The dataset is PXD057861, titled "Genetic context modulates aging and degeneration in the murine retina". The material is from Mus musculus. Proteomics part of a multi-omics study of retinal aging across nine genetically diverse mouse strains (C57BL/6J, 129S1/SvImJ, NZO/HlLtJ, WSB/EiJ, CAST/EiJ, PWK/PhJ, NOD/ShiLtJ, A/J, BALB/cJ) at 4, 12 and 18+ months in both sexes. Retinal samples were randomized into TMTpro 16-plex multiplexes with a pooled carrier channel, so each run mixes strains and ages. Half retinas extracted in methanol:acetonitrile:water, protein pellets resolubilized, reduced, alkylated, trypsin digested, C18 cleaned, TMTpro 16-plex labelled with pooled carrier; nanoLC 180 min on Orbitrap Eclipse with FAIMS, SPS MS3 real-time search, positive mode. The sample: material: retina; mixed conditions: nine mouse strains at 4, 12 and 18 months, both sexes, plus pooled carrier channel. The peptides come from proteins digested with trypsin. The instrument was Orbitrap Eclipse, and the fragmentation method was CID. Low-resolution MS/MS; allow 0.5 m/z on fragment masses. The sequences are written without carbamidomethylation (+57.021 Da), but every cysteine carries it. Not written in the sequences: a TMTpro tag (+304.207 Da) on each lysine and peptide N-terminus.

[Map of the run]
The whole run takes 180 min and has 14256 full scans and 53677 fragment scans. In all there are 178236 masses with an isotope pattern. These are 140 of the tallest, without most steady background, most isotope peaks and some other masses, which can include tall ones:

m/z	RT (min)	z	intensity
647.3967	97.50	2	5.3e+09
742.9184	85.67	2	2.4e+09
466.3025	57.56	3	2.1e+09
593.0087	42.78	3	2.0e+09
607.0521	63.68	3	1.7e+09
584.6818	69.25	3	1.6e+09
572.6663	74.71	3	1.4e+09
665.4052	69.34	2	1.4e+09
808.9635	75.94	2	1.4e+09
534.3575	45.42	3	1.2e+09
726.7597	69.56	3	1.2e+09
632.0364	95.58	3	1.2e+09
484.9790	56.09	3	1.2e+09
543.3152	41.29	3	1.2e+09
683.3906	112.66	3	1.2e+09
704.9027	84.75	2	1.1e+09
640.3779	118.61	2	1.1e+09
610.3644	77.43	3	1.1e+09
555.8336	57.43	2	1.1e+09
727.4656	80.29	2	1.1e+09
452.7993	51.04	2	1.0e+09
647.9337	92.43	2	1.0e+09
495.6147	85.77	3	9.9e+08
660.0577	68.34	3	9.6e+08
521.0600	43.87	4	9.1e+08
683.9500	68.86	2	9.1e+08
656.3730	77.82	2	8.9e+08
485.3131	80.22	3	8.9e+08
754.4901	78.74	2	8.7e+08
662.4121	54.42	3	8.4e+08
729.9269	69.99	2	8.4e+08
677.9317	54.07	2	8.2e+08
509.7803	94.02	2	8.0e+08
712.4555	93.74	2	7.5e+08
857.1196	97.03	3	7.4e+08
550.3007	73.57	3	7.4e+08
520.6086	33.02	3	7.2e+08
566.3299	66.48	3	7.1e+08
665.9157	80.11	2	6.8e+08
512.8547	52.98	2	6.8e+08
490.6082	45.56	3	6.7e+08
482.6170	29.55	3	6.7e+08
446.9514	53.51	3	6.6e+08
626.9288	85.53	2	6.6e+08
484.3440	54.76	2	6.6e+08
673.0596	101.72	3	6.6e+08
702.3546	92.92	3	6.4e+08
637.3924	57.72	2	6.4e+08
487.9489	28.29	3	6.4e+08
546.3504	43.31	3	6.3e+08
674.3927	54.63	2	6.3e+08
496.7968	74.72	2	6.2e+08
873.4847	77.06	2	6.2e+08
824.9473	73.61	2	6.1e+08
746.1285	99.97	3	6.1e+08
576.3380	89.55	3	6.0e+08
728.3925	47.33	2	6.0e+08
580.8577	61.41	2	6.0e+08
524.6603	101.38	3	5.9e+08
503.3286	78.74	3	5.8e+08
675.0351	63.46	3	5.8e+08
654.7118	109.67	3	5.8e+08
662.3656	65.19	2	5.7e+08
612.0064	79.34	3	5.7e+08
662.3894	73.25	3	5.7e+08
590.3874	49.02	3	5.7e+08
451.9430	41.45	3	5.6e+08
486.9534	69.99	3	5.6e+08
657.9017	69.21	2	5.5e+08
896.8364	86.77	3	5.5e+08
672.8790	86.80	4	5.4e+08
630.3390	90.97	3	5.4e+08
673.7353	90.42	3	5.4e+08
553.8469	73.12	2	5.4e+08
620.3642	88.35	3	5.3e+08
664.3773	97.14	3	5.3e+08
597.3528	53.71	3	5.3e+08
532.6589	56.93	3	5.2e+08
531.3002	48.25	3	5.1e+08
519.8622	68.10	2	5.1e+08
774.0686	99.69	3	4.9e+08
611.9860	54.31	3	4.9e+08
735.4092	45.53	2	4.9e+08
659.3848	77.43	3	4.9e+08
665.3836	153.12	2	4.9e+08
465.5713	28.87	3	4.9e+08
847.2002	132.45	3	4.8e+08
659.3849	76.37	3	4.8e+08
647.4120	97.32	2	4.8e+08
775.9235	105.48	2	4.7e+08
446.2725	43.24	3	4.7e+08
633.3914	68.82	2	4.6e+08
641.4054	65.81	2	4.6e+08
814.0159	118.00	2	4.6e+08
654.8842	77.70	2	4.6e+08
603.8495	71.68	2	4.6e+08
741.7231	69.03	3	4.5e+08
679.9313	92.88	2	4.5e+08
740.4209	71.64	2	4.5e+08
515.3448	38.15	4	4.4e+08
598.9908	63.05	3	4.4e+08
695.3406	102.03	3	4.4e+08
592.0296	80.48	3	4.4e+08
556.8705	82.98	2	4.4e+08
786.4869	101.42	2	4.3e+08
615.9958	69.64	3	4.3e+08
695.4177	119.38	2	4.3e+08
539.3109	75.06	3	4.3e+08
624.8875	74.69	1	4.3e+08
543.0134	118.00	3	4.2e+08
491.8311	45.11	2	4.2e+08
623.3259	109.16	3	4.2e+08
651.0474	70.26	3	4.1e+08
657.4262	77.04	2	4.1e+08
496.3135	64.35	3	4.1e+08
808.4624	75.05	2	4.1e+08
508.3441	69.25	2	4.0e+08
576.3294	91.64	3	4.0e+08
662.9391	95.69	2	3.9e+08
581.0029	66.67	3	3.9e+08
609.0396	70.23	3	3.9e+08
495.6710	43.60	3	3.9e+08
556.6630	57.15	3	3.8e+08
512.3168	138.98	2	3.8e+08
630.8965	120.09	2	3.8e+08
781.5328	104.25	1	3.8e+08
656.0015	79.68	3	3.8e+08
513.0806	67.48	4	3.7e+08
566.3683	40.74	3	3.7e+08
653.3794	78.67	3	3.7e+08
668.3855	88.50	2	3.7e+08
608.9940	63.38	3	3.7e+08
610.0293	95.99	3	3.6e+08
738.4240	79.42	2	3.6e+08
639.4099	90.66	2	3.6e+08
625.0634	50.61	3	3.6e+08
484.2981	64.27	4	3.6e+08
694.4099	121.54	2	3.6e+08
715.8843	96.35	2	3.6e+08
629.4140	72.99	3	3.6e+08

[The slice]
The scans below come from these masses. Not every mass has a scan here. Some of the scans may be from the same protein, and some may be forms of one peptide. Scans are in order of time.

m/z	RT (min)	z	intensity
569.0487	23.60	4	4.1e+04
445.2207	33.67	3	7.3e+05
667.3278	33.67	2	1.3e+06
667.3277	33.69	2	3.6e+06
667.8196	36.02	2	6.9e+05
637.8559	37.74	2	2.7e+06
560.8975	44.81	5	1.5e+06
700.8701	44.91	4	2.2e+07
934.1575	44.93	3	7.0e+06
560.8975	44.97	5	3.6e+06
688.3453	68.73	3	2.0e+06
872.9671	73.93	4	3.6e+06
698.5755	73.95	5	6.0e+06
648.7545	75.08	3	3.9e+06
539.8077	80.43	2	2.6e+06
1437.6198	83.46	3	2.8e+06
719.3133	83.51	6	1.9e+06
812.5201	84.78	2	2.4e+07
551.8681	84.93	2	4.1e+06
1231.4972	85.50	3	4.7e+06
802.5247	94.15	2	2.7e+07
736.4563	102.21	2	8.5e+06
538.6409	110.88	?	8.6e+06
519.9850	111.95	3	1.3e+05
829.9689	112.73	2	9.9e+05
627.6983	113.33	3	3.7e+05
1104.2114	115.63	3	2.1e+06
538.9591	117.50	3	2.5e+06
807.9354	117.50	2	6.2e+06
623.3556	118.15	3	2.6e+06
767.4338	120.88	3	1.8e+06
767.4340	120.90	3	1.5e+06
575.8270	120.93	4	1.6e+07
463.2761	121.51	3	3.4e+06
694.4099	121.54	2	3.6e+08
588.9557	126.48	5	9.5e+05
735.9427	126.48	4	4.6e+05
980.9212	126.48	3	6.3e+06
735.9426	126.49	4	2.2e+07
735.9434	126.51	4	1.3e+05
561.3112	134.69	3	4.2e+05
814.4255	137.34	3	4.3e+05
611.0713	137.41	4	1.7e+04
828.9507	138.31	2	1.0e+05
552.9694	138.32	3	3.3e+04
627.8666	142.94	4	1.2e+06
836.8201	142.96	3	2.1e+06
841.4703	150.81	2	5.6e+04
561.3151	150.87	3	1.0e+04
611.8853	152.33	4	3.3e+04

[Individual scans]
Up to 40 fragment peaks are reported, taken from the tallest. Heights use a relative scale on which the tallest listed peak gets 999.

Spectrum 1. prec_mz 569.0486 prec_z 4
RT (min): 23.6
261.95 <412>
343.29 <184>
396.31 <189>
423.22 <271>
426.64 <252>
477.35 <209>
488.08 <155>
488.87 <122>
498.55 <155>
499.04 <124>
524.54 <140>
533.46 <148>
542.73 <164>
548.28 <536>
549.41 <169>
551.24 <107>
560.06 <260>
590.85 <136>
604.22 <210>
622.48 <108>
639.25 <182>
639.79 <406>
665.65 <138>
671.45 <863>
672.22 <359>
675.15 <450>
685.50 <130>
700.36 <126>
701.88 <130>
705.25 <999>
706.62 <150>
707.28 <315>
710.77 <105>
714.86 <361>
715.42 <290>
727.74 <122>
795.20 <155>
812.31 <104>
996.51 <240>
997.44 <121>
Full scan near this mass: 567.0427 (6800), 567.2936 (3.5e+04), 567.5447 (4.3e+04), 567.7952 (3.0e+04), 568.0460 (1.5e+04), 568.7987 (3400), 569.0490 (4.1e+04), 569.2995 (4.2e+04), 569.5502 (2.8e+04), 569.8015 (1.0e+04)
Interpreted peaks: y2 (261.95); y5 (604.22); y6 (675.15); y7 (812.31); y9 (996.51); y9++ (498.55); y10++ (714.86); b2 (548.28); b3++ (343.29); b4++ (423.22); b5++ (639.79); b12+++ (671.45); b7+++ or y4-NH3 (488.08); b2 M+1 (549.41); y9 M+1 (997.44)
ID: QDHCKPSHAVNESR
Reliability: 0.99
Other candidates: n/a
From: N-terminal EF-hand calcium-binding protein 2 (Necab2, Q91ZP9)

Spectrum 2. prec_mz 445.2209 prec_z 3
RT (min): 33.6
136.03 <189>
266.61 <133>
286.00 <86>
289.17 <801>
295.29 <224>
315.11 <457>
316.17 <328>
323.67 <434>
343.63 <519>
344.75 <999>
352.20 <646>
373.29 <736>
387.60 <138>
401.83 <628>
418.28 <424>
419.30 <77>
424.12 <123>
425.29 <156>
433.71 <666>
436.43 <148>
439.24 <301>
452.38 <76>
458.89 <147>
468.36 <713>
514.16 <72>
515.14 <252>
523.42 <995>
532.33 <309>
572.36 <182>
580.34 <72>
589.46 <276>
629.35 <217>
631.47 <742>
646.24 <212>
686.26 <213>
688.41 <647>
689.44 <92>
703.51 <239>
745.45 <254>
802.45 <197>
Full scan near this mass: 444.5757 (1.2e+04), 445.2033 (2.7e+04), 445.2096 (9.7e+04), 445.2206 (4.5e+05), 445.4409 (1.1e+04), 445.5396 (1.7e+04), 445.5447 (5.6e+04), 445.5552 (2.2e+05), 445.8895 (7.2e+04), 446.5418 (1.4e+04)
Interpreted peaks: y3 (289.17); y4 (418.28); y5 (532.33); y5++ (266.61); y6 (589.46); y6++ (295.29); y7 (646.24); y7++ (323.67); y8 (703.51); y8++ (352.20); y9++ (433.71); b1 (468.36); b2 (631.47); b3 (688.41); b4 (745.45); b5 (802.45); b5++ (401.83); b6++ (458.89); b7++ (523.42); b9++ (580.34); y6-NH3 (572.36); y7-NH3 (629.35); prec-H2O+++ (439.24); imm Y (136.03); y4 M+1 (419.30); b3 M+1 (689.44)
ID: YYGGGNEGGR
Reliability: 0.99
Other candidates: n/a
From: Heterogeneous nuclear ribonucleoprotein L (Hnrnpl, Q8R081)

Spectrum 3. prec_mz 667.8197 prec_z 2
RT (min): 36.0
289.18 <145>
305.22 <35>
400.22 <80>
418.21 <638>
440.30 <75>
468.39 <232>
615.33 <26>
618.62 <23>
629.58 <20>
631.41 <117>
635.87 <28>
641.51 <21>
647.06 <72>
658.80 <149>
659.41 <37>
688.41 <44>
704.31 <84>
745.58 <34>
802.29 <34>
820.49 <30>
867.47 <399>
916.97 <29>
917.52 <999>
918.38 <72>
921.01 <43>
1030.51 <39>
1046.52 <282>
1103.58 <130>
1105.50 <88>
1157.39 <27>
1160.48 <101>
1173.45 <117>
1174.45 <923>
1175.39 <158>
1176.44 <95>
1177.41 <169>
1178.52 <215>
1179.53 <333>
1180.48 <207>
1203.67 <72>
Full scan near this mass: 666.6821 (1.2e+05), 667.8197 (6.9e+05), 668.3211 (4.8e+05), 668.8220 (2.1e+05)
Relative to scan 2, this peptide measures about 0.98 Da heavier. Shared peaks include that scan's b1, b2, b3, b4, y3 and y4.
Interpreted peaks: y3 (289.18); y4 (418.21); y8 (704.31); y9 (867.47); b1 (468.39); b2 (631.41); b3 (688.41); b4 (745.58); b6 (917.52); b7 (1046.52); b8 (1103.58); b9 (1160.48); y4-H2O (400.22); a1 (440.30); prec-H2O++ (658.80); b6 M+1 (918.38)
ID: YYGGGN[Deamidated]EGGR
Reliability: 0.99
Other candidates: n/a
From: Heterogeneous nuclear ribonucleoprotein L (Hnrnpl, Q8R081)

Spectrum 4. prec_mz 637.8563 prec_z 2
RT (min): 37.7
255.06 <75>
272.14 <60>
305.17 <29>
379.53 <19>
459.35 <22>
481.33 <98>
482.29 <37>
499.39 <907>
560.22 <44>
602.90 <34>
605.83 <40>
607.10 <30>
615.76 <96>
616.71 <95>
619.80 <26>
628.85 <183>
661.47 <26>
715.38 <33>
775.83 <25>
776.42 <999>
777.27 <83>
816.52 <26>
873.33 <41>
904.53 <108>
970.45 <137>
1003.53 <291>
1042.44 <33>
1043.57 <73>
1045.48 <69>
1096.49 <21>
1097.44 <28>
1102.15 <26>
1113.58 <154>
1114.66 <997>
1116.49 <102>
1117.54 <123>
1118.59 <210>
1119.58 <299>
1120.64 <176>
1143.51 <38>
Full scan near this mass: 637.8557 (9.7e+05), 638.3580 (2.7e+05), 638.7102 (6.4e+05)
Interpreted peaks: y2 (272.14); y4 (499.39); y6 (715.38); y7 (816.52); y8 (873.33); b2 (459.35); b3 (560.22); b4 (661.47); b5 (776.42); b6 (904.53); b7 (1003.53); y2-NH3 (255.06); y4-H2O (481.33); prec-H2O++ (628.85); b5 M+1 (777.27)
ID: PGTTDQVPR
Reliability: 0.99
Other candidates: n/a
From: Dihydropyrimidinase-like 3 (Dpysl3, E9PWE8)

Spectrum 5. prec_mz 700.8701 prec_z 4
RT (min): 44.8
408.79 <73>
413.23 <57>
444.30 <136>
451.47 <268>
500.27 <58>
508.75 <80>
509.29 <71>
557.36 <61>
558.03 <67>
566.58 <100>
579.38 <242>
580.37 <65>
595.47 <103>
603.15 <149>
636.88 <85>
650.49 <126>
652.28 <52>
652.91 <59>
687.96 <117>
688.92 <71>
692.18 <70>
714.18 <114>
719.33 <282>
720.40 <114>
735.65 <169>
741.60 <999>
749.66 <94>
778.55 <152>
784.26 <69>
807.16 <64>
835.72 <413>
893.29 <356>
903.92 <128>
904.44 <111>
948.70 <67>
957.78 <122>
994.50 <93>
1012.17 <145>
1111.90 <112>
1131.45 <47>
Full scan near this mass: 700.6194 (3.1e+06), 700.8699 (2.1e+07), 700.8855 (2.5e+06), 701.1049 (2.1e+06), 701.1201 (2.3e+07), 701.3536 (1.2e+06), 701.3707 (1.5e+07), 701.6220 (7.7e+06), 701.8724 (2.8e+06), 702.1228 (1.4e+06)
Interpreted peaks: y1 (451.47); y2 (579.38); y3 (650.49); y4 (778.55); y6 (994.50); y7++ (714.18); y8++ (749.66); y9++ (807.16); y10++ (835.72); y12++ (957.78); b4 (719.33); b6++ (444.30); b8 (1131.45); b10++ (652.28); b11++ (687.96); b12++ (903.92); b14++ (1012.17); b16++ (1111.90); y12-H2O++ (948.70); y11++ or y5 (893.29); y2 M+1 (580.37); b4 M+1 (720.40)
ID: DANNPAEN[Deamidated]GDAKTDQAQK
Reliability: 0.95
Other candidates: n/a
From: Non-histone chromosomal protein HMG-17 (Hmgn2, P09602)

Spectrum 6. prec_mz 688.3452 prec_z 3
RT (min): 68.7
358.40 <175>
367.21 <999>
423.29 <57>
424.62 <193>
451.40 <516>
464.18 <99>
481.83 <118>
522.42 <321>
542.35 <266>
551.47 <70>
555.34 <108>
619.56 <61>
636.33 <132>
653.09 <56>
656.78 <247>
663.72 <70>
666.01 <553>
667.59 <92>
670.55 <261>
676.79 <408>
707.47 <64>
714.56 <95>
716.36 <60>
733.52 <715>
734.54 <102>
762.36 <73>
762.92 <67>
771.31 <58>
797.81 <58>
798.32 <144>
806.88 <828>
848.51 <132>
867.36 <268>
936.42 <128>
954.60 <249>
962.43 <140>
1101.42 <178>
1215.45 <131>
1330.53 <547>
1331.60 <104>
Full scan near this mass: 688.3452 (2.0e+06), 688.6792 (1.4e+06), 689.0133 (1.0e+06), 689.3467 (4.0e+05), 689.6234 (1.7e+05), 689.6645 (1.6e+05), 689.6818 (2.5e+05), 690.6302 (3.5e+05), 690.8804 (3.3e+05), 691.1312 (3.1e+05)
Interpreted peaks: y1 (451.40); y2 (522.42); y3 (636.33); y4 (733.52); y4++ (367.21); y5 (848.51); y5++ (424.62); y6 (962.43); y6++ (481.83); y7++ (555.34); b3 (707.47); b4 (867.36); b5 (954.60); b6 (1101.42); b6++ (551.47); b7 (1215.45); b8 (1330.53); b8++ (666.01); b9++ (714.56); b10++ (771.31); b11++ (806.88); y4-NH3 (716.36); b5-H2O (936.42); b6-H2O++ (542.35); b8-H2O++ (656.78); b10-H2O++ (762.36); b11-H2O++ (797.81); y4 M+1 (734.54); b8 M+1 (1331.60)
ID: LCECSFNDPNAK
Reliability: 0.99
Other candidates: n/a
From: Zinc finger RNA-binding protein (Zfr, O88532)

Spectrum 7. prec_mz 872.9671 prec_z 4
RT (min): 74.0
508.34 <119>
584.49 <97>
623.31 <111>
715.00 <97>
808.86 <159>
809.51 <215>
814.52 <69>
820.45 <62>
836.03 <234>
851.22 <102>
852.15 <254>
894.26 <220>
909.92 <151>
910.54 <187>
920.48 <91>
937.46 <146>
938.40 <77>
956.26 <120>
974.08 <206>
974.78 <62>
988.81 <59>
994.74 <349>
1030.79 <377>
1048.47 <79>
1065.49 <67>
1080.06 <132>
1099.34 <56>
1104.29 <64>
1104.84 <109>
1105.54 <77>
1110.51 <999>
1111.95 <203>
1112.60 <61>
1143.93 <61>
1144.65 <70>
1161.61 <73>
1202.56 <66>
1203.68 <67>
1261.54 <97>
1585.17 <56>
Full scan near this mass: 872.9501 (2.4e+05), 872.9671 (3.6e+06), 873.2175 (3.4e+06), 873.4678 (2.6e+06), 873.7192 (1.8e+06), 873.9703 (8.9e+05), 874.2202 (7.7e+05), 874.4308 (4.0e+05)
Interpreted peaks: y2 (508.34); y3 (623.31); y4 (809.51); y5 (937.46); y6 (1065.49); y7 (1202.56); y12++ (836.03); y17++ (1161.61); y19++ (1261.54); b5++ (584.49); b7++ (715.00); b10++ (909.92); b12++ (974.08); b13++ (1030.79); b14++ (1080.06); b15++ (1143.93); b16+++ (808.86); b18+++ (894.26); b19+++ (956.26); b20+++ (994.74); y5-NH3 (920.48); y6-NH3 (1048.47); b2-H2O (820.45); b16-H2O++ (1203.68)
ID: KTETVCTFQDGALVQHQQWDGK
Reliability: 0.99
Other candidates: n/a
From: Fatty acid-binding protein 5 (Fabp5, Q05816)

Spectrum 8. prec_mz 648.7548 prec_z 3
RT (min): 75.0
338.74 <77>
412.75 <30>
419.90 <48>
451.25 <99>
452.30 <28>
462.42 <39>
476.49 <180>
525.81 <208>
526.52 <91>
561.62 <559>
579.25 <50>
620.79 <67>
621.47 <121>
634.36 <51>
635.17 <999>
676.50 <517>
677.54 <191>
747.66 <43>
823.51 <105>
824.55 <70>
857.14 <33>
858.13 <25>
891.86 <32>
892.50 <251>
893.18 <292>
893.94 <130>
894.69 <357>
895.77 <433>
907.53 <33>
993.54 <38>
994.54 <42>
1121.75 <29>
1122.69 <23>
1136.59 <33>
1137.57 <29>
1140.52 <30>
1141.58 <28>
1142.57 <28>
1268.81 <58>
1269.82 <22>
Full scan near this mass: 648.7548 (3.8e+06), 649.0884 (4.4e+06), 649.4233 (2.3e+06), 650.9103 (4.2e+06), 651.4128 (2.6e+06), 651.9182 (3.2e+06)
Interpreted peaks: y1 (451.25); y2 (579.25); y3 (676.50); y3++ (338.74); y4 (823.51); y5 (894.69); y6 (993.54); b2++ (419.90); b3++ (476.49); b4++ (525.81); b5 (1121.75); b5++ (561.62); b6 (1268.81); b6++ (635.17); b8++ (747.66); y1 M+1 (452.30); y3 M+1 (677.54); y4 M+1 (824.55); b5 M+1 (1122.69); b6 M+1 (1269.82)
ID: KTLVAFPQK
Reliability: 0.99
Other candidates: n/a
From: NADH dehydrogenase (Ubiquinone) flavoprotein 3 (Ndufv3, Q91WP8)

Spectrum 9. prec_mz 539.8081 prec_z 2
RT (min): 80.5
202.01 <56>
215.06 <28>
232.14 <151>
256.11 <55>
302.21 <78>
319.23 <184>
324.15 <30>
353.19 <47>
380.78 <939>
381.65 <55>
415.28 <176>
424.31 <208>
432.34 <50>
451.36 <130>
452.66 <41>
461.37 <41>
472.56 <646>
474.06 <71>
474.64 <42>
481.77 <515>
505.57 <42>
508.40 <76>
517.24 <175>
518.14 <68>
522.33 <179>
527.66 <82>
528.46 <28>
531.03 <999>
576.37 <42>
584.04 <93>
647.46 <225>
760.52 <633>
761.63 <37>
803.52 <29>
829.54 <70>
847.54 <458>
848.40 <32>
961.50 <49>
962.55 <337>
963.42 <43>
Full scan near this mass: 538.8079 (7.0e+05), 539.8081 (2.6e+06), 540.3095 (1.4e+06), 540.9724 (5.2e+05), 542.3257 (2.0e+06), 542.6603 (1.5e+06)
Interpreted peaks: y2 (232.14); y3 (319.23); y4 (432.34); b2 (461.37); b3 (576.37); b4 (647.46); b5 (760.52); b6 (847.54); b7 (961.50); y2-NH3 (215.06); y3-NH3 (302.21); y4-NH3 (415.28); b6-H2O (829.54); prec-H2O++ (531.03); b5 M+1 (761.63); b6 M+1 (848.40)
ID: GVDALSNV
Reliability: 0.99
Other candidates: n/a
From: Phosphoglycerate kinase 1 (Pgk1, P09411)

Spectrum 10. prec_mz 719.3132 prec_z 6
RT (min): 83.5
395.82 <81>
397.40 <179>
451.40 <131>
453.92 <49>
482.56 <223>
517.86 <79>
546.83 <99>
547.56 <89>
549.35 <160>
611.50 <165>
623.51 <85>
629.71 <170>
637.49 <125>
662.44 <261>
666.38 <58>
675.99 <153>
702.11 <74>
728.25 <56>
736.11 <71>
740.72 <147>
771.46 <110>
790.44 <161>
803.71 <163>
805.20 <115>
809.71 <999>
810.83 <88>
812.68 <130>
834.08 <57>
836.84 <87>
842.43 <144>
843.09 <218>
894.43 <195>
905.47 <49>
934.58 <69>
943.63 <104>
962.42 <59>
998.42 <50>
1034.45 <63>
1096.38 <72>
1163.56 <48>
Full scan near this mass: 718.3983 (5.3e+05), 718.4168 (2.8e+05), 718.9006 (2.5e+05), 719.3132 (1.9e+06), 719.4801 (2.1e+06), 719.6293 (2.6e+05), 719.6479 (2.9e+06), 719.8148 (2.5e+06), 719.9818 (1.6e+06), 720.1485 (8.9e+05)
Interpreted peaks: y1 (451.40); y3 (637.49); y4++ (397.40); y5++ (453.92); y6++ (482.56); y7++ (546.83); y8++ (611.50); y9++ (675.99); y10++ (740.72); y11++ (805.20); y16+++ (728.25); y17+++ (771.46); y18+++ (809.71); y19+++ (842.43); b2 (549.35); b3 (662.44); b4 (790.44); b4++ (395.82); b5 (905.47); b6 (1034.45); b6++ (517.86); b7 (1163.56); b13++ (943.63)
ID: DEIQDEEDDDDYVDEGEEEEEEEEEGLRGEK
Reliability: 0.99
Other candidates: n/a
From: Acidic leucine-rich nuclear phosphoprotein 32 family member E (Anp32e, P97822)

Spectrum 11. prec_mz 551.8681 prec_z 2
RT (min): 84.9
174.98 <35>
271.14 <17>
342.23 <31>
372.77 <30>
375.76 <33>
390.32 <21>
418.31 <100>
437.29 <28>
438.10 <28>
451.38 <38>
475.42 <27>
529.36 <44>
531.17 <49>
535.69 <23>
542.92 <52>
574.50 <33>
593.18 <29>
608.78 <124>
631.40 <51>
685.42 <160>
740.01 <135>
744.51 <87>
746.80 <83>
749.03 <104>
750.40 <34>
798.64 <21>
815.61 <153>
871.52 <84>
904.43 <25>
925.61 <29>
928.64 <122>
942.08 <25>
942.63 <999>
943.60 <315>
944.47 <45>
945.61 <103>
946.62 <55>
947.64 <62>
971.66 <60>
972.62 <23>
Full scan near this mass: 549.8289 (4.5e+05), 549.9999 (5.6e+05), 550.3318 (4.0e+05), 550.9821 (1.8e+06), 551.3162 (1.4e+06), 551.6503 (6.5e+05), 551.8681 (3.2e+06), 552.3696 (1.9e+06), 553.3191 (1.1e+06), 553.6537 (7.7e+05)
Interpreted peaks: y5 (529.36); y7 (685.42); b1 (418.31); b2 (475.42); b3 (574.50); b4 (631.40); b5 (744.51); b6 (815.61); b7 (928.64); y2-NH3 (271.14); y3-NH3 (342.23); a1 (390.32); prec-H2O++ (542.92)
ID: LGVGLALR
Reliability: 0.98
Other candidates: n/a
From: Fatty acid-binding protein 5 (Fabp5, Q05816)

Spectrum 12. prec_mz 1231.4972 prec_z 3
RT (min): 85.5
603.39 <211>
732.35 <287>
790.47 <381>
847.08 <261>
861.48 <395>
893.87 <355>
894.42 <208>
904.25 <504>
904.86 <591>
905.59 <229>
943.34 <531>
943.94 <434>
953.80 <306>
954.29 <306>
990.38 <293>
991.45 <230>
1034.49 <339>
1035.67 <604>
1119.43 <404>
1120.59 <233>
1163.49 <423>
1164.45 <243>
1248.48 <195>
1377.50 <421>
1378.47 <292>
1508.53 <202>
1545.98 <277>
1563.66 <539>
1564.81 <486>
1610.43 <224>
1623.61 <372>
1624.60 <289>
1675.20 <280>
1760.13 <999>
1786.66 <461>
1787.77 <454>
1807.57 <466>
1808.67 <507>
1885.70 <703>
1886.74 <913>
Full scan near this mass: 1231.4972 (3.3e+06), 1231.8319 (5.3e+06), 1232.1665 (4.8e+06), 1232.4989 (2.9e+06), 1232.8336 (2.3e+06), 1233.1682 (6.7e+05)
Relative to scan 10, the neutral mass is about 618.37 Da lighter. The peaks in common include scan 10's b4, b5, b6 and b7.
Interpreted peaks: y5 (603.39); y6 (732.35); y7 (861.48); y8 (990.38); y9 (1119.43); y10 (1248.48); y11 (1377.50); y13 (1563.66); y14++ (847.08); y15 (1807.57); y15++ (904.25); y16++ (953.80); y17++ (1035.67); b4 (790.47); b5 (905.59); b6 (1034.49); b7 (1163.49); b10 (1508.53); b11 (1623.61); b12 (1786.66); b13 (1885.70); b23++ (1545.98); b24++ (1610.43); b27++ (1760.13); y8 M+1 (991.45); y9 M+1 (1120.59); b7 M+1 (1164.45); y11 M+1 (1378.47); y13 M+1 (1564.81); b11 M+1 (1624.60); b12 M+1 (1787.77); y15 M+1 (1808.67); b13 M+1 (1886.74)
ID: DEIQDEEDDDDYVDEGEEEEEEEEEGLR
Reliability: 0.99
Other candidates: n/a
From: Acidic leucine-rich nuclear phosphoprotein 32 family member E (Anp32e, P97822)

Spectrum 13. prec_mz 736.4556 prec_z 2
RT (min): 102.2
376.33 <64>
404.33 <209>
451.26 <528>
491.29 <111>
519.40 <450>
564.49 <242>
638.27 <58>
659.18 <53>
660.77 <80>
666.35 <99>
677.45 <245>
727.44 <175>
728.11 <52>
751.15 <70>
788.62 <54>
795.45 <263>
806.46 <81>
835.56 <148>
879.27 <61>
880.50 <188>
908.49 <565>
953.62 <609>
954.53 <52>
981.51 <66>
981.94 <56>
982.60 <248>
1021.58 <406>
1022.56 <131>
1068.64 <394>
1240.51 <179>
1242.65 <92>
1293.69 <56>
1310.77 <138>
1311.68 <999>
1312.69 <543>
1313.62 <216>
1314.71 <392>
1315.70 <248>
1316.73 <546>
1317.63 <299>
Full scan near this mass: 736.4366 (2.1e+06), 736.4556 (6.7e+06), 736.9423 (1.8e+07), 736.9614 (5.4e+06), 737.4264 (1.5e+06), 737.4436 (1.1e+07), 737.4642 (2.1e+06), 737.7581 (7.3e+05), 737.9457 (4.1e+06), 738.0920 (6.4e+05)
Interpreted peaks: y1 (451.26); y2 (564.49); y3 (677.45); y4 (806.46); y5 (953.62); y6 (1068.64); b1 (404.33); b2 (519.40); b3 (666.35); b4 (795.45); b5 (908.49); b6 (1021.58); y4-H2O (788.62); a1 (376.33); a2 (491.29); a3 (638.27); a5 (880.50); prec-H2O++ (727.44); y5 M+1 (954.53); b6 M+1 (1022.56)
ID: VDFELIK
Reliability: 0.99
Other candidates: n/a
From: T-complex protein 1 subunit epsilon (Cct5, P80316)

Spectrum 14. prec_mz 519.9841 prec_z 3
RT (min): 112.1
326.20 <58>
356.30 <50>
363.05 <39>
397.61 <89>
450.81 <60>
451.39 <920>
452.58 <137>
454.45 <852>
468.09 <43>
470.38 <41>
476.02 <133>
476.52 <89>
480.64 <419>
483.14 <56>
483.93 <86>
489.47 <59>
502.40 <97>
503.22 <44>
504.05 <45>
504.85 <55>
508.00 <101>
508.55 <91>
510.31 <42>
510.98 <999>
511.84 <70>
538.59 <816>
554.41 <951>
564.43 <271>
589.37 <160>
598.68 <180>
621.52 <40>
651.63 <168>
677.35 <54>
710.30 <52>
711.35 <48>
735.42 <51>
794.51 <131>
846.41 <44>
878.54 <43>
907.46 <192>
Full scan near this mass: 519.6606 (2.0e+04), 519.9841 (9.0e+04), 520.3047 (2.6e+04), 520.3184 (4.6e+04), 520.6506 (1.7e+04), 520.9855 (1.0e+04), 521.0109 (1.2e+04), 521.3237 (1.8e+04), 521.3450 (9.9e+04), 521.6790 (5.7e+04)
Interpreted peaks: y1 (451.39); y2 (538.59); y3 (651.63); b5 (794.51); b5++ (397.61); b6 (907.46); b6++ (454.45); b7++ (510.98); b8++ (554.41); y1 M+1 (452.58)
ID: GIMGMLISK
Reliability: 0.99
Other candidates: n/a
From: DNA polymerase delta subunit 3 (Pold3, Q9EQ28)

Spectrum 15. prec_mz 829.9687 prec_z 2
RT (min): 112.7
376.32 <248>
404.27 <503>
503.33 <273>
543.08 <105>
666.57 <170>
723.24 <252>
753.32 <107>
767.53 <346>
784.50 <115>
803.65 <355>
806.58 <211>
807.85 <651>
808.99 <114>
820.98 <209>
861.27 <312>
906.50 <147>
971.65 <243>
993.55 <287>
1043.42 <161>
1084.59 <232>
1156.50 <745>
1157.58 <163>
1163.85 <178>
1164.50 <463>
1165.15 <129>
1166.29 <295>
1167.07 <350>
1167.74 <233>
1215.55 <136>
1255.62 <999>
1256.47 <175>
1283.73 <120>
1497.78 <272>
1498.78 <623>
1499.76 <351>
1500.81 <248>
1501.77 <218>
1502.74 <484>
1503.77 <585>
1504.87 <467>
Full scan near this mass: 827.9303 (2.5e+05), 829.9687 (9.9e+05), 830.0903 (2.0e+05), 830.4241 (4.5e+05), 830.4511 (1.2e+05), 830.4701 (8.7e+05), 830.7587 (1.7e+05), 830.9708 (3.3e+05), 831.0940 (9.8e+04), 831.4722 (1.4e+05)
Interpreted peaks: y8 (906.50); y9 (993.55); y10 (1156.50); y11 (1255.62); b1 (404.27); b2 (503.33); b3 (666.57); b4 (753.32); b6 (971.65); b7 (1084.59); b8 (1215.55); b5-H2O (806.58); a1 (376.32); prec-H2O++ (820.98); y10 M+1 (1157.58); y11 M+1 (1256.47)
ID: VVYSAFLMATPR
Reliability: 0.99
Other candidates: n/a
From: 116 kDa U5 small nuclear ribonucleoprotein component (Eftud2, O08810)

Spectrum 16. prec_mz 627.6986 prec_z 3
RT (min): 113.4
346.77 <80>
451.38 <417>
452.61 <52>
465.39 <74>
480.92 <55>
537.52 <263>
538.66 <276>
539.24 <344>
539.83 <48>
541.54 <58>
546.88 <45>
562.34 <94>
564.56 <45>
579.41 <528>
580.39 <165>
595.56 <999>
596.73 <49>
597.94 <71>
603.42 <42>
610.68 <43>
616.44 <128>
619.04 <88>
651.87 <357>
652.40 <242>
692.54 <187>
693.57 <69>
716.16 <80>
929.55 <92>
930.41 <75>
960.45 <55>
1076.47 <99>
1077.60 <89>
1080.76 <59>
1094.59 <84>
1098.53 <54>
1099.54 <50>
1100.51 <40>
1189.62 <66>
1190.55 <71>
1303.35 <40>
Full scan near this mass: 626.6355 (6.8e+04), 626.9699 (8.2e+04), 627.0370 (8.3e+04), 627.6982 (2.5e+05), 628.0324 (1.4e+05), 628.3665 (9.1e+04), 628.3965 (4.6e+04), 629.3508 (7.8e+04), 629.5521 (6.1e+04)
Interpreted peaks: y1 (451.38); y2 (579.41); y3 (692.54); y3++ (346.77); y6 (1080.76); b5 (929.55); b5++ (465.39); b6 (1076.47); b6++ (539.24); b7 (1189.62); b7++ (595.56); b8++ (651.87); b9++ (716.16); y2-NH3 (562.34); y2 M+1 (580.39); y3 M+1 (693.57)
ID: FGEYQFLLQK
Reliability: 0.99
Other candidates: n/a
From: TRAF-interacting protein with FHA domain-containing protein A (Tifa, Q793I8)

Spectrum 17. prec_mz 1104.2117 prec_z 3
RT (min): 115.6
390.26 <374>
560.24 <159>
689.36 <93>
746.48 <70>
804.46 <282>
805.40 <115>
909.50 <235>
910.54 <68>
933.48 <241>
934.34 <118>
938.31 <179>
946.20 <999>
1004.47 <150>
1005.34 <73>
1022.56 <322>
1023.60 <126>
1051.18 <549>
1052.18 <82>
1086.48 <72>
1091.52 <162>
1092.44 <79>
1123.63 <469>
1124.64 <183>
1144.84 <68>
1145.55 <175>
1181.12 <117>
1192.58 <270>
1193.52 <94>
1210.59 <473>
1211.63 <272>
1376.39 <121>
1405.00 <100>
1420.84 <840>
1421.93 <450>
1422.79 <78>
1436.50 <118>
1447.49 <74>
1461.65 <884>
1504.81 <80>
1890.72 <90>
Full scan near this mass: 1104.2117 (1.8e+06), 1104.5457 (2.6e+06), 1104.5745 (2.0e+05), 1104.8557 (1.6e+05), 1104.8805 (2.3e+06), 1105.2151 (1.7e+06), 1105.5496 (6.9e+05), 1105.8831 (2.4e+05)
Interpreted peaks: y3 (390.26); y5 (560.24); y6 (689.36); y7 (804.46); y8 (933.48); y9 (1004.47); y10 (1091.52); y11 (1192.58); y13 (1436.50); y17 (1890.72); y17++ (946.20); y19++ (1051.18); b4 (746.48); b5 (909.50); b6 (1022.56); b7 (1123.63); b8 (1210.59); b10 (1420.84); b14++ (938.31); b22++ (1376.39); b23++ (1405.00); b24++ (1461.65); b25++ (1504.81); y20-NH3++ (1086.48); y7 M+1 (805.40); b5 M+1 (910.54); y8 M+1 (934.34); y9 M+1 (1005.34); b6 M+1 (1023.60); y10 M+1 (1092.44); b7 M+1 (1124.64); y11 M+1 (1193.52); b8 M+1 (1211.63); b10 M+1 (1421.93)
ID: VLDNYLTSPLPEEVDETSAEDEGISQR
Reliability: 0.99
Other candidates: n/a
From: Chloride intracellular channel protein 1 (Clic1, Q9Z1Q5)

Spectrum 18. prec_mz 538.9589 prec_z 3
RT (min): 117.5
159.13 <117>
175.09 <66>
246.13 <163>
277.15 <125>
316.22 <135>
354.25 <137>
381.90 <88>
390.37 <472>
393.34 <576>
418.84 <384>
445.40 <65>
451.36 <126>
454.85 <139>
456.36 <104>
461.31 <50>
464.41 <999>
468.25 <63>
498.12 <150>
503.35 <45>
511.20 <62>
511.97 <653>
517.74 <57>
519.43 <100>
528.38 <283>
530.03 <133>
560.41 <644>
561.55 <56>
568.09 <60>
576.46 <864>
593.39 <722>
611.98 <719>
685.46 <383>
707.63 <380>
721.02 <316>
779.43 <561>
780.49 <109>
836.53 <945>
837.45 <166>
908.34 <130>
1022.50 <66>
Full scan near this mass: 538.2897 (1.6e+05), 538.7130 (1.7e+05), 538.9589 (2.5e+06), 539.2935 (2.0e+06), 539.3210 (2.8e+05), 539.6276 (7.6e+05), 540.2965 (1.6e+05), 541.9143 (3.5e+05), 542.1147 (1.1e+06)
Interpreted peaks: y1 (175.09); y2 (246.13); y3 (393.34); y4 (464.41); y5 (593.39); y6 (779.43); y6++ (390.37); y7 (908.34); y7++ (454.85); y8++ (528.38); b2 (461.31); b3 (560.41); b4 (707.63); b4++ (354.25); b5 (836.53); b5++ (418.84); b6 (1022.50); b6++ (511.97); b7++ (576.46); b8++ (611.98); b9++ (685.46); b10++ (721.02); y8-H2O++ (519.43); imm W (159.13); b3 M+1 (561.55); y6 M+1 (780.49); b5 M+1 (837.45)
ID: VGVFEWEAFAR
Reliability: 0.99
Other candidates: n/a
From: Phosphoglycerate kinase 1 (Pgk1, P09411)

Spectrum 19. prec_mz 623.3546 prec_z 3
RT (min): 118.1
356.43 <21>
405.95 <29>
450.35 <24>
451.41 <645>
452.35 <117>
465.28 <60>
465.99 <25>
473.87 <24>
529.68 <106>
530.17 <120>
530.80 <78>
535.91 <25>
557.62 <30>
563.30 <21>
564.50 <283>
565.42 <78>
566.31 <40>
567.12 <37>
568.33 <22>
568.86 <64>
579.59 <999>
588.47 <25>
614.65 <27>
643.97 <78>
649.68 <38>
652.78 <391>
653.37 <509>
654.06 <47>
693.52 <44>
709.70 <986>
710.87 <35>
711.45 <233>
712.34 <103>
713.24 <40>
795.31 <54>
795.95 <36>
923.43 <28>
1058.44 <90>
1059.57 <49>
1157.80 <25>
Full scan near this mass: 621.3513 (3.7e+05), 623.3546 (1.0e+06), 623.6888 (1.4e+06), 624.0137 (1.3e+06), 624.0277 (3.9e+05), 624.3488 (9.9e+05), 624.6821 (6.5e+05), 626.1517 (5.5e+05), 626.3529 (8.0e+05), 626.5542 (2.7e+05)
Interpreted peaks: y1 (451.41); y2 (564.50); y4++ (405.95); b5++ (465.28); b6 (1058.44); b6++ (530.17); b8++ (652.78); b9++ (709.70); y7++ or b7++ (579.59); b3 or y3 (711.45); y1 M+1 (452.35); b6 M+1 (1059.57)
ID: YNEFAEVFLK
Reliability: 0.99
Other candidates: n/a
From: Importin-7 (Ipo7, Q9EPL8)

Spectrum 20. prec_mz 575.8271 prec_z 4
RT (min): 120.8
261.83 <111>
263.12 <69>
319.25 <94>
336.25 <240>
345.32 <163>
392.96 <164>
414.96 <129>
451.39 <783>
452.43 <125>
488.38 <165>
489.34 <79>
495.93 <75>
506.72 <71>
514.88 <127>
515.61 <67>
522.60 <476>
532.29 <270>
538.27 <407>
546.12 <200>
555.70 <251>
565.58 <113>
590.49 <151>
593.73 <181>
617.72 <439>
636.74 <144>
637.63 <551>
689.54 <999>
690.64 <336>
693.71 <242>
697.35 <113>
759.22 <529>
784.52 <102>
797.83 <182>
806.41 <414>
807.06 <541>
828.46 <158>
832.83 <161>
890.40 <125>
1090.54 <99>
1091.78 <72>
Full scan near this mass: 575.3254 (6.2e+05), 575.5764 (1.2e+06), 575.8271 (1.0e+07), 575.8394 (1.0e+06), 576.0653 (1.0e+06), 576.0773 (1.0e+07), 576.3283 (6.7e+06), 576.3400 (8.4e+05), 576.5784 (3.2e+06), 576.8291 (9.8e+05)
Interpreted peaks: y1 (451.39); y2++ (261.83); y3++ (319.25); y4 (784.52); y4++ (392.96); y8++ (636.74); y11++ (806.41); b3 (590.49); b4 (689.54); b4++ (345.32); b7++ (514.88); b8++ (565.58); b11++ (759.22); b12++ (832.83); b13++ (890.40); y2 or y6++ (522.60); b10++ or y9++ (693.71); y1 M+1 (452.43); b4 M+1 (690.64)
ID: ALTVPELTQQMFDAK
Reliability: 0.99
Other candidates: n/a
From: Tubulin beta-4B chain (Tubb4b, P68372) (or a close relative)

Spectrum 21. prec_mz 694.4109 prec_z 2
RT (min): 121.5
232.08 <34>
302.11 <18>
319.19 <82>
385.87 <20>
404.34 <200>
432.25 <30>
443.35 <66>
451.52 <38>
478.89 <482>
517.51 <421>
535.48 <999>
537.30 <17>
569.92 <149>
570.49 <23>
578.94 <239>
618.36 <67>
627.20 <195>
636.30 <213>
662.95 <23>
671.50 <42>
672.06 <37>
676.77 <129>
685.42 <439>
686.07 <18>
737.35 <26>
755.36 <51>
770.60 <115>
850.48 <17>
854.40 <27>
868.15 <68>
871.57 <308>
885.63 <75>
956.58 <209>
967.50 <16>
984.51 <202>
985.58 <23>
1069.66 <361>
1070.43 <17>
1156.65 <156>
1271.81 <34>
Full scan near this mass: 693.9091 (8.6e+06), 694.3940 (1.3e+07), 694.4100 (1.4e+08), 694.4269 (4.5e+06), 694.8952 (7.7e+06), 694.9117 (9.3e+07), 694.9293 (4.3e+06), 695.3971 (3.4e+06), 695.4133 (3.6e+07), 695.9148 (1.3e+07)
Against scan 9, this peptide measures about 309.21 Da heavier. Shared peaks include scan 9's y2, y3 and y4. Moved by the same mass: that scan's b2 to 770.60 (b5 here), b3 to 885.63 (b6 here), b4 to 956.58 (b7 here), b5 to 1069.66 (b8 here), b6 to 1156.65 (b9 here).
Interpreted peaks: y2 (232.08); y3 (319.19); y4 (432.25); y6 (618.36); y9 (871.57); y10 (984.51); b1 (404.34); b2 (517.51); b4 (671.50); b5 (770.60); b6 (885.63); b7 (956.58); b8 (1069.66); b9 (1156.65); y9-NH3 (854.40); prec-H2O++ (685.42); y10 M+1 (985.58)
ID: VLPGVDALSNV
Reliability: 0.99
Other candidates: n/a
From: Phosphoglycerate kinase 1 (Pgk1, P09411)

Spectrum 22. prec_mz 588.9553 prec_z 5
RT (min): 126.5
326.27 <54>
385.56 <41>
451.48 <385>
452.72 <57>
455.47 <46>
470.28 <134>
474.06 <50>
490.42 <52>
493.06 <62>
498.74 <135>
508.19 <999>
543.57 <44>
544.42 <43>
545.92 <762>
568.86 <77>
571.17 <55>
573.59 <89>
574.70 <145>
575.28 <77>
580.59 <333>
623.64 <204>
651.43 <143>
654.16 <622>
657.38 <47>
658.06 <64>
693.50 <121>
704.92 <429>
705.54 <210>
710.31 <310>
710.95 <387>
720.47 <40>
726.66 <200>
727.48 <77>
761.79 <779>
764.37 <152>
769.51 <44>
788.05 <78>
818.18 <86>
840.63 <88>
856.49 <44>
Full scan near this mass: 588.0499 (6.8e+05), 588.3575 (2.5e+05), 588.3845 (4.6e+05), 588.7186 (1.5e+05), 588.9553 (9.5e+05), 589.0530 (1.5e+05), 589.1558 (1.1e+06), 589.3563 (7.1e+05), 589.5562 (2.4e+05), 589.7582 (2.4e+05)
Interpreted peaks: y1 (451.48); y2 (580.59); y3 (651.43); y3++ (326.27); y4 (764.37); y10++ (654.16); y11++ (710.31); b3++ (490.42); b7++ (704.92); b8++ (761.79); b9++ (818.18)
ID: KLELSDNIISGGLEVLAEK
Reliability: 0.90
Other candidates: n/a
From: Acidic leucine-rich nuclear phosphoprotein 32 family member E (Anp32e, P97822)

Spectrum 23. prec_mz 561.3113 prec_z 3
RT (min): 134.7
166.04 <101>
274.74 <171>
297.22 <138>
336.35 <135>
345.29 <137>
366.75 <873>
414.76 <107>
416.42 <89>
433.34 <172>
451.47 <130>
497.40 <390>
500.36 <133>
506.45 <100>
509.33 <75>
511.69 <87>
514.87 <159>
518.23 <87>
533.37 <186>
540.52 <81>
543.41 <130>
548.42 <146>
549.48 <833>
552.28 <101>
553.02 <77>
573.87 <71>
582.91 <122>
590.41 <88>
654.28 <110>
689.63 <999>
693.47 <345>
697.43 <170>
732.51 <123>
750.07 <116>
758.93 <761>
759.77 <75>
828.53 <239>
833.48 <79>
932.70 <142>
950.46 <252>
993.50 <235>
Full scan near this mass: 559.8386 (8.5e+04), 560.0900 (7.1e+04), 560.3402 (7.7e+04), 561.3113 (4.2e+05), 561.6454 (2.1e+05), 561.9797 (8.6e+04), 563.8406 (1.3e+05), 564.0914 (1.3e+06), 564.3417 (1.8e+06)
Compared with scan 20, the neutral mass is about 618.37 Da lighter. Shared peaks include that scan's b3, b4, b7++ and b11++. Shifted by that mass: scan 20's y4 to 166.04 (y1 here).
Interpreted peaks: y1 (166.04); y2 (297.22); y4 (553.02); y5 (654.28); y8 (993.50); b3 (590.41); b4 (689.63); b7++ (514.87); b10++ (693.47); b11++ (758.93); b11-H2O++ (750.07)
ID: ALTVPELTQQMF
Reliability: 0.99
Other candidates: n/a
From: Tubulin beta-4B chain (Tubb4b, P68372) (or a close relative)

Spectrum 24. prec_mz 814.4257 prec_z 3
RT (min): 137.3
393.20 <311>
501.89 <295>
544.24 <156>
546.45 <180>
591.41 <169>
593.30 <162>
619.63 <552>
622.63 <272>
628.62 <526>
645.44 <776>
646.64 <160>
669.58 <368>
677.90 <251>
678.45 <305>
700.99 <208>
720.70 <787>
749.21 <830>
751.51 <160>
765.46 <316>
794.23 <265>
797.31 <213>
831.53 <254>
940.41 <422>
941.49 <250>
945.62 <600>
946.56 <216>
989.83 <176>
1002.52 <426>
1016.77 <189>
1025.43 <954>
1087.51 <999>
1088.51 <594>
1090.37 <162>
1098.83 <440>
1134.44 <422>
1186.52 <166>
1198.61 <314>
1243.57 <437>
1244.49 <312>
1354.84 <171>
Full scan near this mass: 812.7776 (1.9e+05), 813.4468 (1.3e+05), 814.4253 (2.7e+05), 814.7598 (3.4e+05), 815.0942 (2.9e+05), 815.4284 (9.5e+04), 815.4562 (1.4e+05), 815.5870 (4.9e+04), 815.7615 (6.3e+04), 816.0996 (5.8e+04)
Relative to scan 18, this peptide measures about 826.40 Da heavier. Recurring here: that scan's y3 and y5. Shifted by that mass, divided by the ion's charge: that scan's b7++ to 989.83 (b14++ here), b8++ to 1025.43 (b15++ here), b9++ to 1098.83 (b16++ here), b10++ to 1134.44 (b17++ here).
Interpreted peaks: y3 (393.20); y5 (593.30); y7 (940.41); y8 (1087.51); y8++ (544.24); y9 (1186.52); y10 (1243.57); y10++ (622.63); y12++ (720.70); y13++ (749.21); b2 (546.45); b3 (645.44); b4 (831.53); b5 (945.62); b6 (1002.52); b6++ (501.89); b8 (1198.61); b9++ (628.62); b10 (1354.84); b10++ (677.90); b11++ (751.51); b14++ (989.83); b15++ (1025.43); b16++ (1098.83); b17++ (1134.44); b9-H2O++ (619.63); y7 M+1 (941.49); b5 M+1 (946.56); y8 M+1 (1088.51); y10 M+1 (1244.49)
ID: QIVWNGPVGVFEW[Dioxidation]EAFAR
Reliability: 0.90
Other candidates: n/a
From: Phosphoglycerate kinase 1 (Pgk1, P09411)

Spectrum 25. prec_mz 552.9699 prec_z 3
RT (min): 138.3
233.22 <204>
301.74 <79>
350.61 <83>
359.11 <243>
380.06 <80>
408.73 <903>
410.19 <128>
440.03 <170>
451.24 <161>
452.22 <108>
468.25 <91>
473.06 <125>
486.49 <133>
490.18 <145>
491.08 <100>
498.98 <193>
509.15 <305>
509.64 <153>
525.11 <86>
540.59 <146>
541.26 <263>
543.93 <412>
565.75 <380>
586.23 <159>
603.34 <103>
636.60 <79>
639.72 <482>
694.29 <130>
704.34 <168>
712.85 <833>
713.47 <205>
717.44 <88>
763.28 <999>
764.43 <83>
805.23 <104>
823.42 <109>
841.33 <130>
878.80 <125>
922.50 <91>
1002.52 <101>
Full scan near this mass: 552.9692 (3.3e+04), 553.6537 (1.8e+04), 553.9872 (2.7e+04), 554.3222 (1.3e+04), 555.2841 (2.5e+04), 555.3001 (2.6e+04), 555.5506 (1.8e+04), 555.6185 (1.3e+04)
Interpreted peaks: y2 (233.22); y3 (380.06); y7 (841.33); b2 (490.18); b3 (603.34); b4 (717.44); b5++ (408.73); b8++ (565.75); b9++ (639.72); b10++ (712.85); b11++ (763.28)
ID: ANINVENAFFTL
Reliability: 0.99
Other candidates: n/a
From: Ras-related protein Rab-8A (Rab8a, P55258)

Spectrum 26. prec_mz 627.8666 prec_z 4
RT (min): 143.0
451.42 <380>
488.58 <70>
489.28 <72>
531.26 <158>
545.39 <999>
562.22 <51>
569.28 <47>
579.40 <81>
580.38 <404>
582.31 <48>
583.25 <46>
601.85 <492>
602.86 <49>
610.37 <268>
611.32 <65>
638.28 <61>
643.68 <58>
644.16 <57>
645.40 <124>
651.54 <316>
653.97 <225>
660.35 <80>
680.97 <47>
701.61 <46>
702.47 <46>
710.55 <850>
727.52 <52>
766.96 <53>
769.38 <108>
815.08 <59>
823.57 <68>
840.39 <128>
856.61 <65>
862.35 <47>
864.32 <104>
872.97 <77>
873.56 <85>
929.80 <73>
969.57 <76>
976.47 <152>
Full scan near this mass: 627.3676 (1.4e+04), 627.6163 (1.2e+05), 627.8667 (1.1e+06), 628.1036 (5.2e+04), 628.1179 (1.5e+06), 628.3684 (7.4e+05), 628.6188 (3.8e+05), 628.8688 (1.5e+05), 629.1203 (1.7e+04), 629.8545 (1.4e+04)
Compared with scan 22, this peptide measures about 432.30 Da lighter. The peaks in common include scan 22's y1, y2, y3, y10++ and y11++. Moved by the same mass, divided by the ion's charge: that scan's b8++ to 545.39 (b7++ here).
Interpreted peaks: y1 (451.42); y2 (580.38); y3 (651.54); y9++ (610.37); y10++ (653.97); y11++ (710.55); y12++ (766.96); b3 (660.35); b5 (862.35); b6 (976.47); b7++ (545.39); b13++ (823.57); b14-H2O++ (864.32)
ID: LELSDNIISGGLEVLAEK
Reliability: 0.99
Other candidates: n/a
From: Acidic leucine-rich nuclear phosphoprotein 32 family member E (Anp32e, P97822)

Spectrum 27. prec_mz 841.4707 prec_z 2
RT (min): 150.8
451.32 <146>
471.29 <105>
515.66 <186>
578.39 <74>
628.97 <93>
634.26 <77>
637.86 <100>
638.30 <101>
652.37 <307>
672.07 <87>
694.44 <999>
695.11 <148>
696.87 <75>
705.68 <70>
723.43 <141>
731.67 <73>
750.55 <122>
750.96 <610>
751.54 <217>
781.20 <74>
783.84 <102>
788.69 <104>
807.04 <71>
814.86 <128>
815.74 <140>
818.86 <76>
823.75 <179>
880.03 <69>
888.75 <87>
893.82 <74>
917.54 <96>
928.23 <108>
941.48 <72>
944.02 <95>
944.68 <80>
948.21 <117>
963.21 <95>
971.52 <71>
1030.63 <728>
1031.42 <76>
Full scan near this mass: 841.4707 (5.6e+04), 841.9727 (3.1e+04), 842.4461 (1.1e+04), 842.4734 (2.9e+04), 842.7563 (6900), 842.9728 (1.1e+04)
Interpreted peaks: y5 (652.37); b2 (578.39); b6 (917.54); b7 (1030.63); y5-H2O (634.26)
ID: LCPGGQLPFLLY
Reliability: 0.85
Other candidates: n/a
From: Chloride intracellular channel protein 1 (Clic1, Q9Z1Q5)

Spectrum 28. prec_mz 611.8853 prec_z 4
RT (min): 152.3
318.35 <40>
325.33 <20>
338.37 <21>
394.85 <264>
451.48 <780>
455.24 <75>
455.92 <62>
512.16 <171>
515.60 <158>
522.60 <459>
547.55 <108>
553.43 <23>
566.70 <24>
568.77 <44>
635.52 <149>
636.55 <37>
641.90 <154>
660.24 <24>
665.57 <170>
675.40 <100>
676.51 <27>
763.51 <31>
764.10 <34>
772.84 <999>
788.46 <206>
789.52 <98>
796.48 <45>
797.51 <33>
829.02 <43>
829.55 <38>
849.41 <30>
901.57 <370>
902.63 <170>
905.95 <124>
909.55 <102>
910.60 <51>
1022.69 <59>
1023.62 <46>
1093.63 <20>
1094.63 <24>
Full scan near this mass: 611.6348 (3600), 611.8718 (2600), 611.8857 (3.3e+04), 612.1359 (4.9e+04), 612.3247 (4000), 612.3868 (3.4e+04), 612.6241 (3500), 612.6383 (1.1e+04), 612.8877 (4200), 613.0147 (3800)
Interpreted peaks: y1 (451.48); y2 (522.60); y3 (635.52); y3++ (318.35); y9++ (660.24); y11++ (772.84); y12++ (829.02); b3 (675.40); b4 (788.46); b4++ (394.85); b5 (901.57); b13++ (905.95); y3 M+1 (636.55); b3 M+1 (676.51); b4 M+1 (789.52); b5 M+1 (902.63)
ID: EQLIIPQVPLFNILAK
Reliability: 0.90
Other candidates: n/a
From: Ubiquitin carboxyl-terminal hydrolase 39 (Usp39, Q3TIX9)

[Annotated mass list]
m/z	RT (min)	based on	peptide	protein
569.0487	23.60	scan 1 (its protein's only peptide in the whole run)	QDHCKPSHAVNESR	Necab2 (rests on one peptide)
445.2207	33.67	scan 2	YYGGGNEGGR	Hnrnpl
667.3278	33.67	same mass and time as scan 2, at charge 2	YYGGGNEGGR	Hnrnpl
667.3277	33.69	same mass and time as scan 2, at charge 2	YYGGGNEGGR	Hnrnpl
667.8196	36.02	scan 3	YYGGGN[Deamidated]EGGR	Hnrnpl
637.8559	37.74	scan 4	PGTTDQVPR	Dpysl3
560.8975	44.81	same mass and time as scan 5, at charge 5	DANNPAEN[Deamidated]GDAKTDQAQK	Hmgn2
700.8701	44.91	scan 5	DANNPAEN[Deamidated]GDAKTDQAQK	Hmgn2
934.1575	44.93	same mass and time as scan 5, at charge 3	DANNPAEN[Deamidated]GDAKTDQAQK	Hmgn2
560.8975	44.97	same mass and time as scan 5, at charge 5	DANNPAEN[Deamidated]GDAKTDQAQK	Hmgn2
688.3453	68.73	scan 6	LCECSFNDPNAK	Zfr
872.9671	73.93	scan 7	KTETVCTFQDGALVQHQQWDGK	Fabp5
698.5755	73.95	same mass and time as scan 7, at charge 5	KTETVCTFQDGALVQHQQWDGK	Fabp5
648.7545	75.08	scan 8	KTLVAFPQK	Ndufv3
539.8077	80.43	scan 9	GVDALSNV	Pgk1
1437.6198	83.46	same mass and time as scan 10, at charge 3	DEIQDEEDDDDYVDEGEEEEEEEEEGLRGEK	Anp32e
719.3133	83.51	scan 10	DEIQDEEDDDDYVDEGEEEEEEEEEGLRGEK	Anp32e
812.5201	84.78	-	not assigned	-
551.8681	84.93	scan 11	LGVGLALR	Fabp5
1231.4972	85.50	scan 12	DEIQDEEDDDDYVDEGEEEEEEEEEGLR	Anp32e
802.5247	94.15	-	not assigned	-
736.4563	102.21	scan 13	VDFELIK	Cct5
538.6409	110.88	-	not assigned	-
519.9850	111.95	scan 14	GIMGMLISK	Pold3
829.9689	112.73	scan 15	VVYSAFLMATPR	Eftud2
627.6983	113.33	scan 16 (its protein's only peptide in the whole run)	FGEYQFLLQK	Tifa (rests on one peptide)
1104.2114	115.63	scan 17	VLDNYLTSPLPEEVDETSAEDEGISQR	Clic1
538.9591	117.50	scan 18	VGVFEWEAFAR	Pgk1
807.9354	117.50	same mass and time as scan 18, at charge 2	VGVFEWEAFAR	Pgk1
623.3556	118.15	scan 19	YNEFAEVFLK	Ipo7
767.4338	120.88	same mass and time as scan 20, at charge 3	ALTVPELTQQMFDAK	Tubb4b (or a close relative)
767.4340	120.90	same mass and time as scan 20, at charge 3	ALTVPELTQQMFDAK	Tubb4b (or a close relative)
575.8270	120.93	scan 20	ALTVPELTQQMFDAK	Tubb4b (or a close relative)
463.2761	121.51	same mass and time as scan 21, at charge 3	VLPGVDALSNV	Pgk1
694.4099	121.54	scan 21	VLPGVDALSNV	Pgk1
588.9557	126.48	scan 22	KLELSDNIISGGLEVLAEK	Anp32e
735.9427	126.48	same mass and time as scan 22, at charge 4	KLELSDNIISGGLEVLAEK	Anp32e
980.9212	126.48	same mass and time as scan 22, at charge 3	KLELSDNIISGGLEVLAEK	Anp32e
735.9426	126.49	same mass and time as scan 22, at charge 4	KLELSDNIISGGLEVLAEK	Anp32e
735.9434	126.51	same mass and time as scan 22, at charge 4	KLELSDNIISGGLEVLAEK	Anp32e
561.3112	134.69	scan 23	ALTVPELTQQMF	Tubb4b (or a close relative)
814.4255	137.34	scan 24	QIVWNGPVGVFEW[Dioxidation]EAFAR	Pgk1
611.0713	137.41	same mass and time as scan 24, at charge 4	QIVWNGPVGVFEW[Dioxidation]EAFAR	Pgk1
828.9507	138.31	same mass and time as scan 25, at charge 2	ANINVENAFFTL	Rab8a
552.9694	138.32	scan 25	ANINVENAFFTL	Rab8a
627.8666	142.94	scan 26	LELSDNIISGGLEVLAEK	Anp32e
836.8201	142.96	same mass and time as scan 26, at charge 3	LELSDNIISGGLEVLAEK	Anp32e
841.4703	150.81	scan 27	LCPGGQLPFLLY	Clic1
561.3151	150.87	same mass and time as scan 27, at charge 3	LCPGGQLPFLLY	Clic1
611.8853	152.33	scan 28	EQLIIPQVPLFNILAK	Usp39

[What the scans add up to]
- Scans 7 and 11: 2 peptides of Fatty acid-binding protein 5 (Fabp5, Q05816). These scans cover residues 26-33 and 82-103 of its 135 residues.
- Scans 9, 18, 21 and 24: 4 peptides of Phosphoglycerate kinase 1 (Pgk1, P09411). These scans cover residues 333-350 and 407-417 of its 417 residues.
- Scans 10, 12, 22 and 26: 4 peptides of Acidic leucine-rich nuclear phosphoprotein 32 family member E (Anp32e, P97822). These scans cover residues 68-86 and 216-246 of its 260 residues.
- Scans 17 and 27: 2 peptides of Chloride intracellular channel protein 1 (Clic1, Q9Z1Q5). These scans cover residues 58-69 and 139-165 of its 241 residues.
- Scans 20 and 23: 2 peptides of Tubulin beta-4B chain (Tubb4b, P68372). These scans cover residues 283-297 of its 445 residues. Each could also come from a close relative.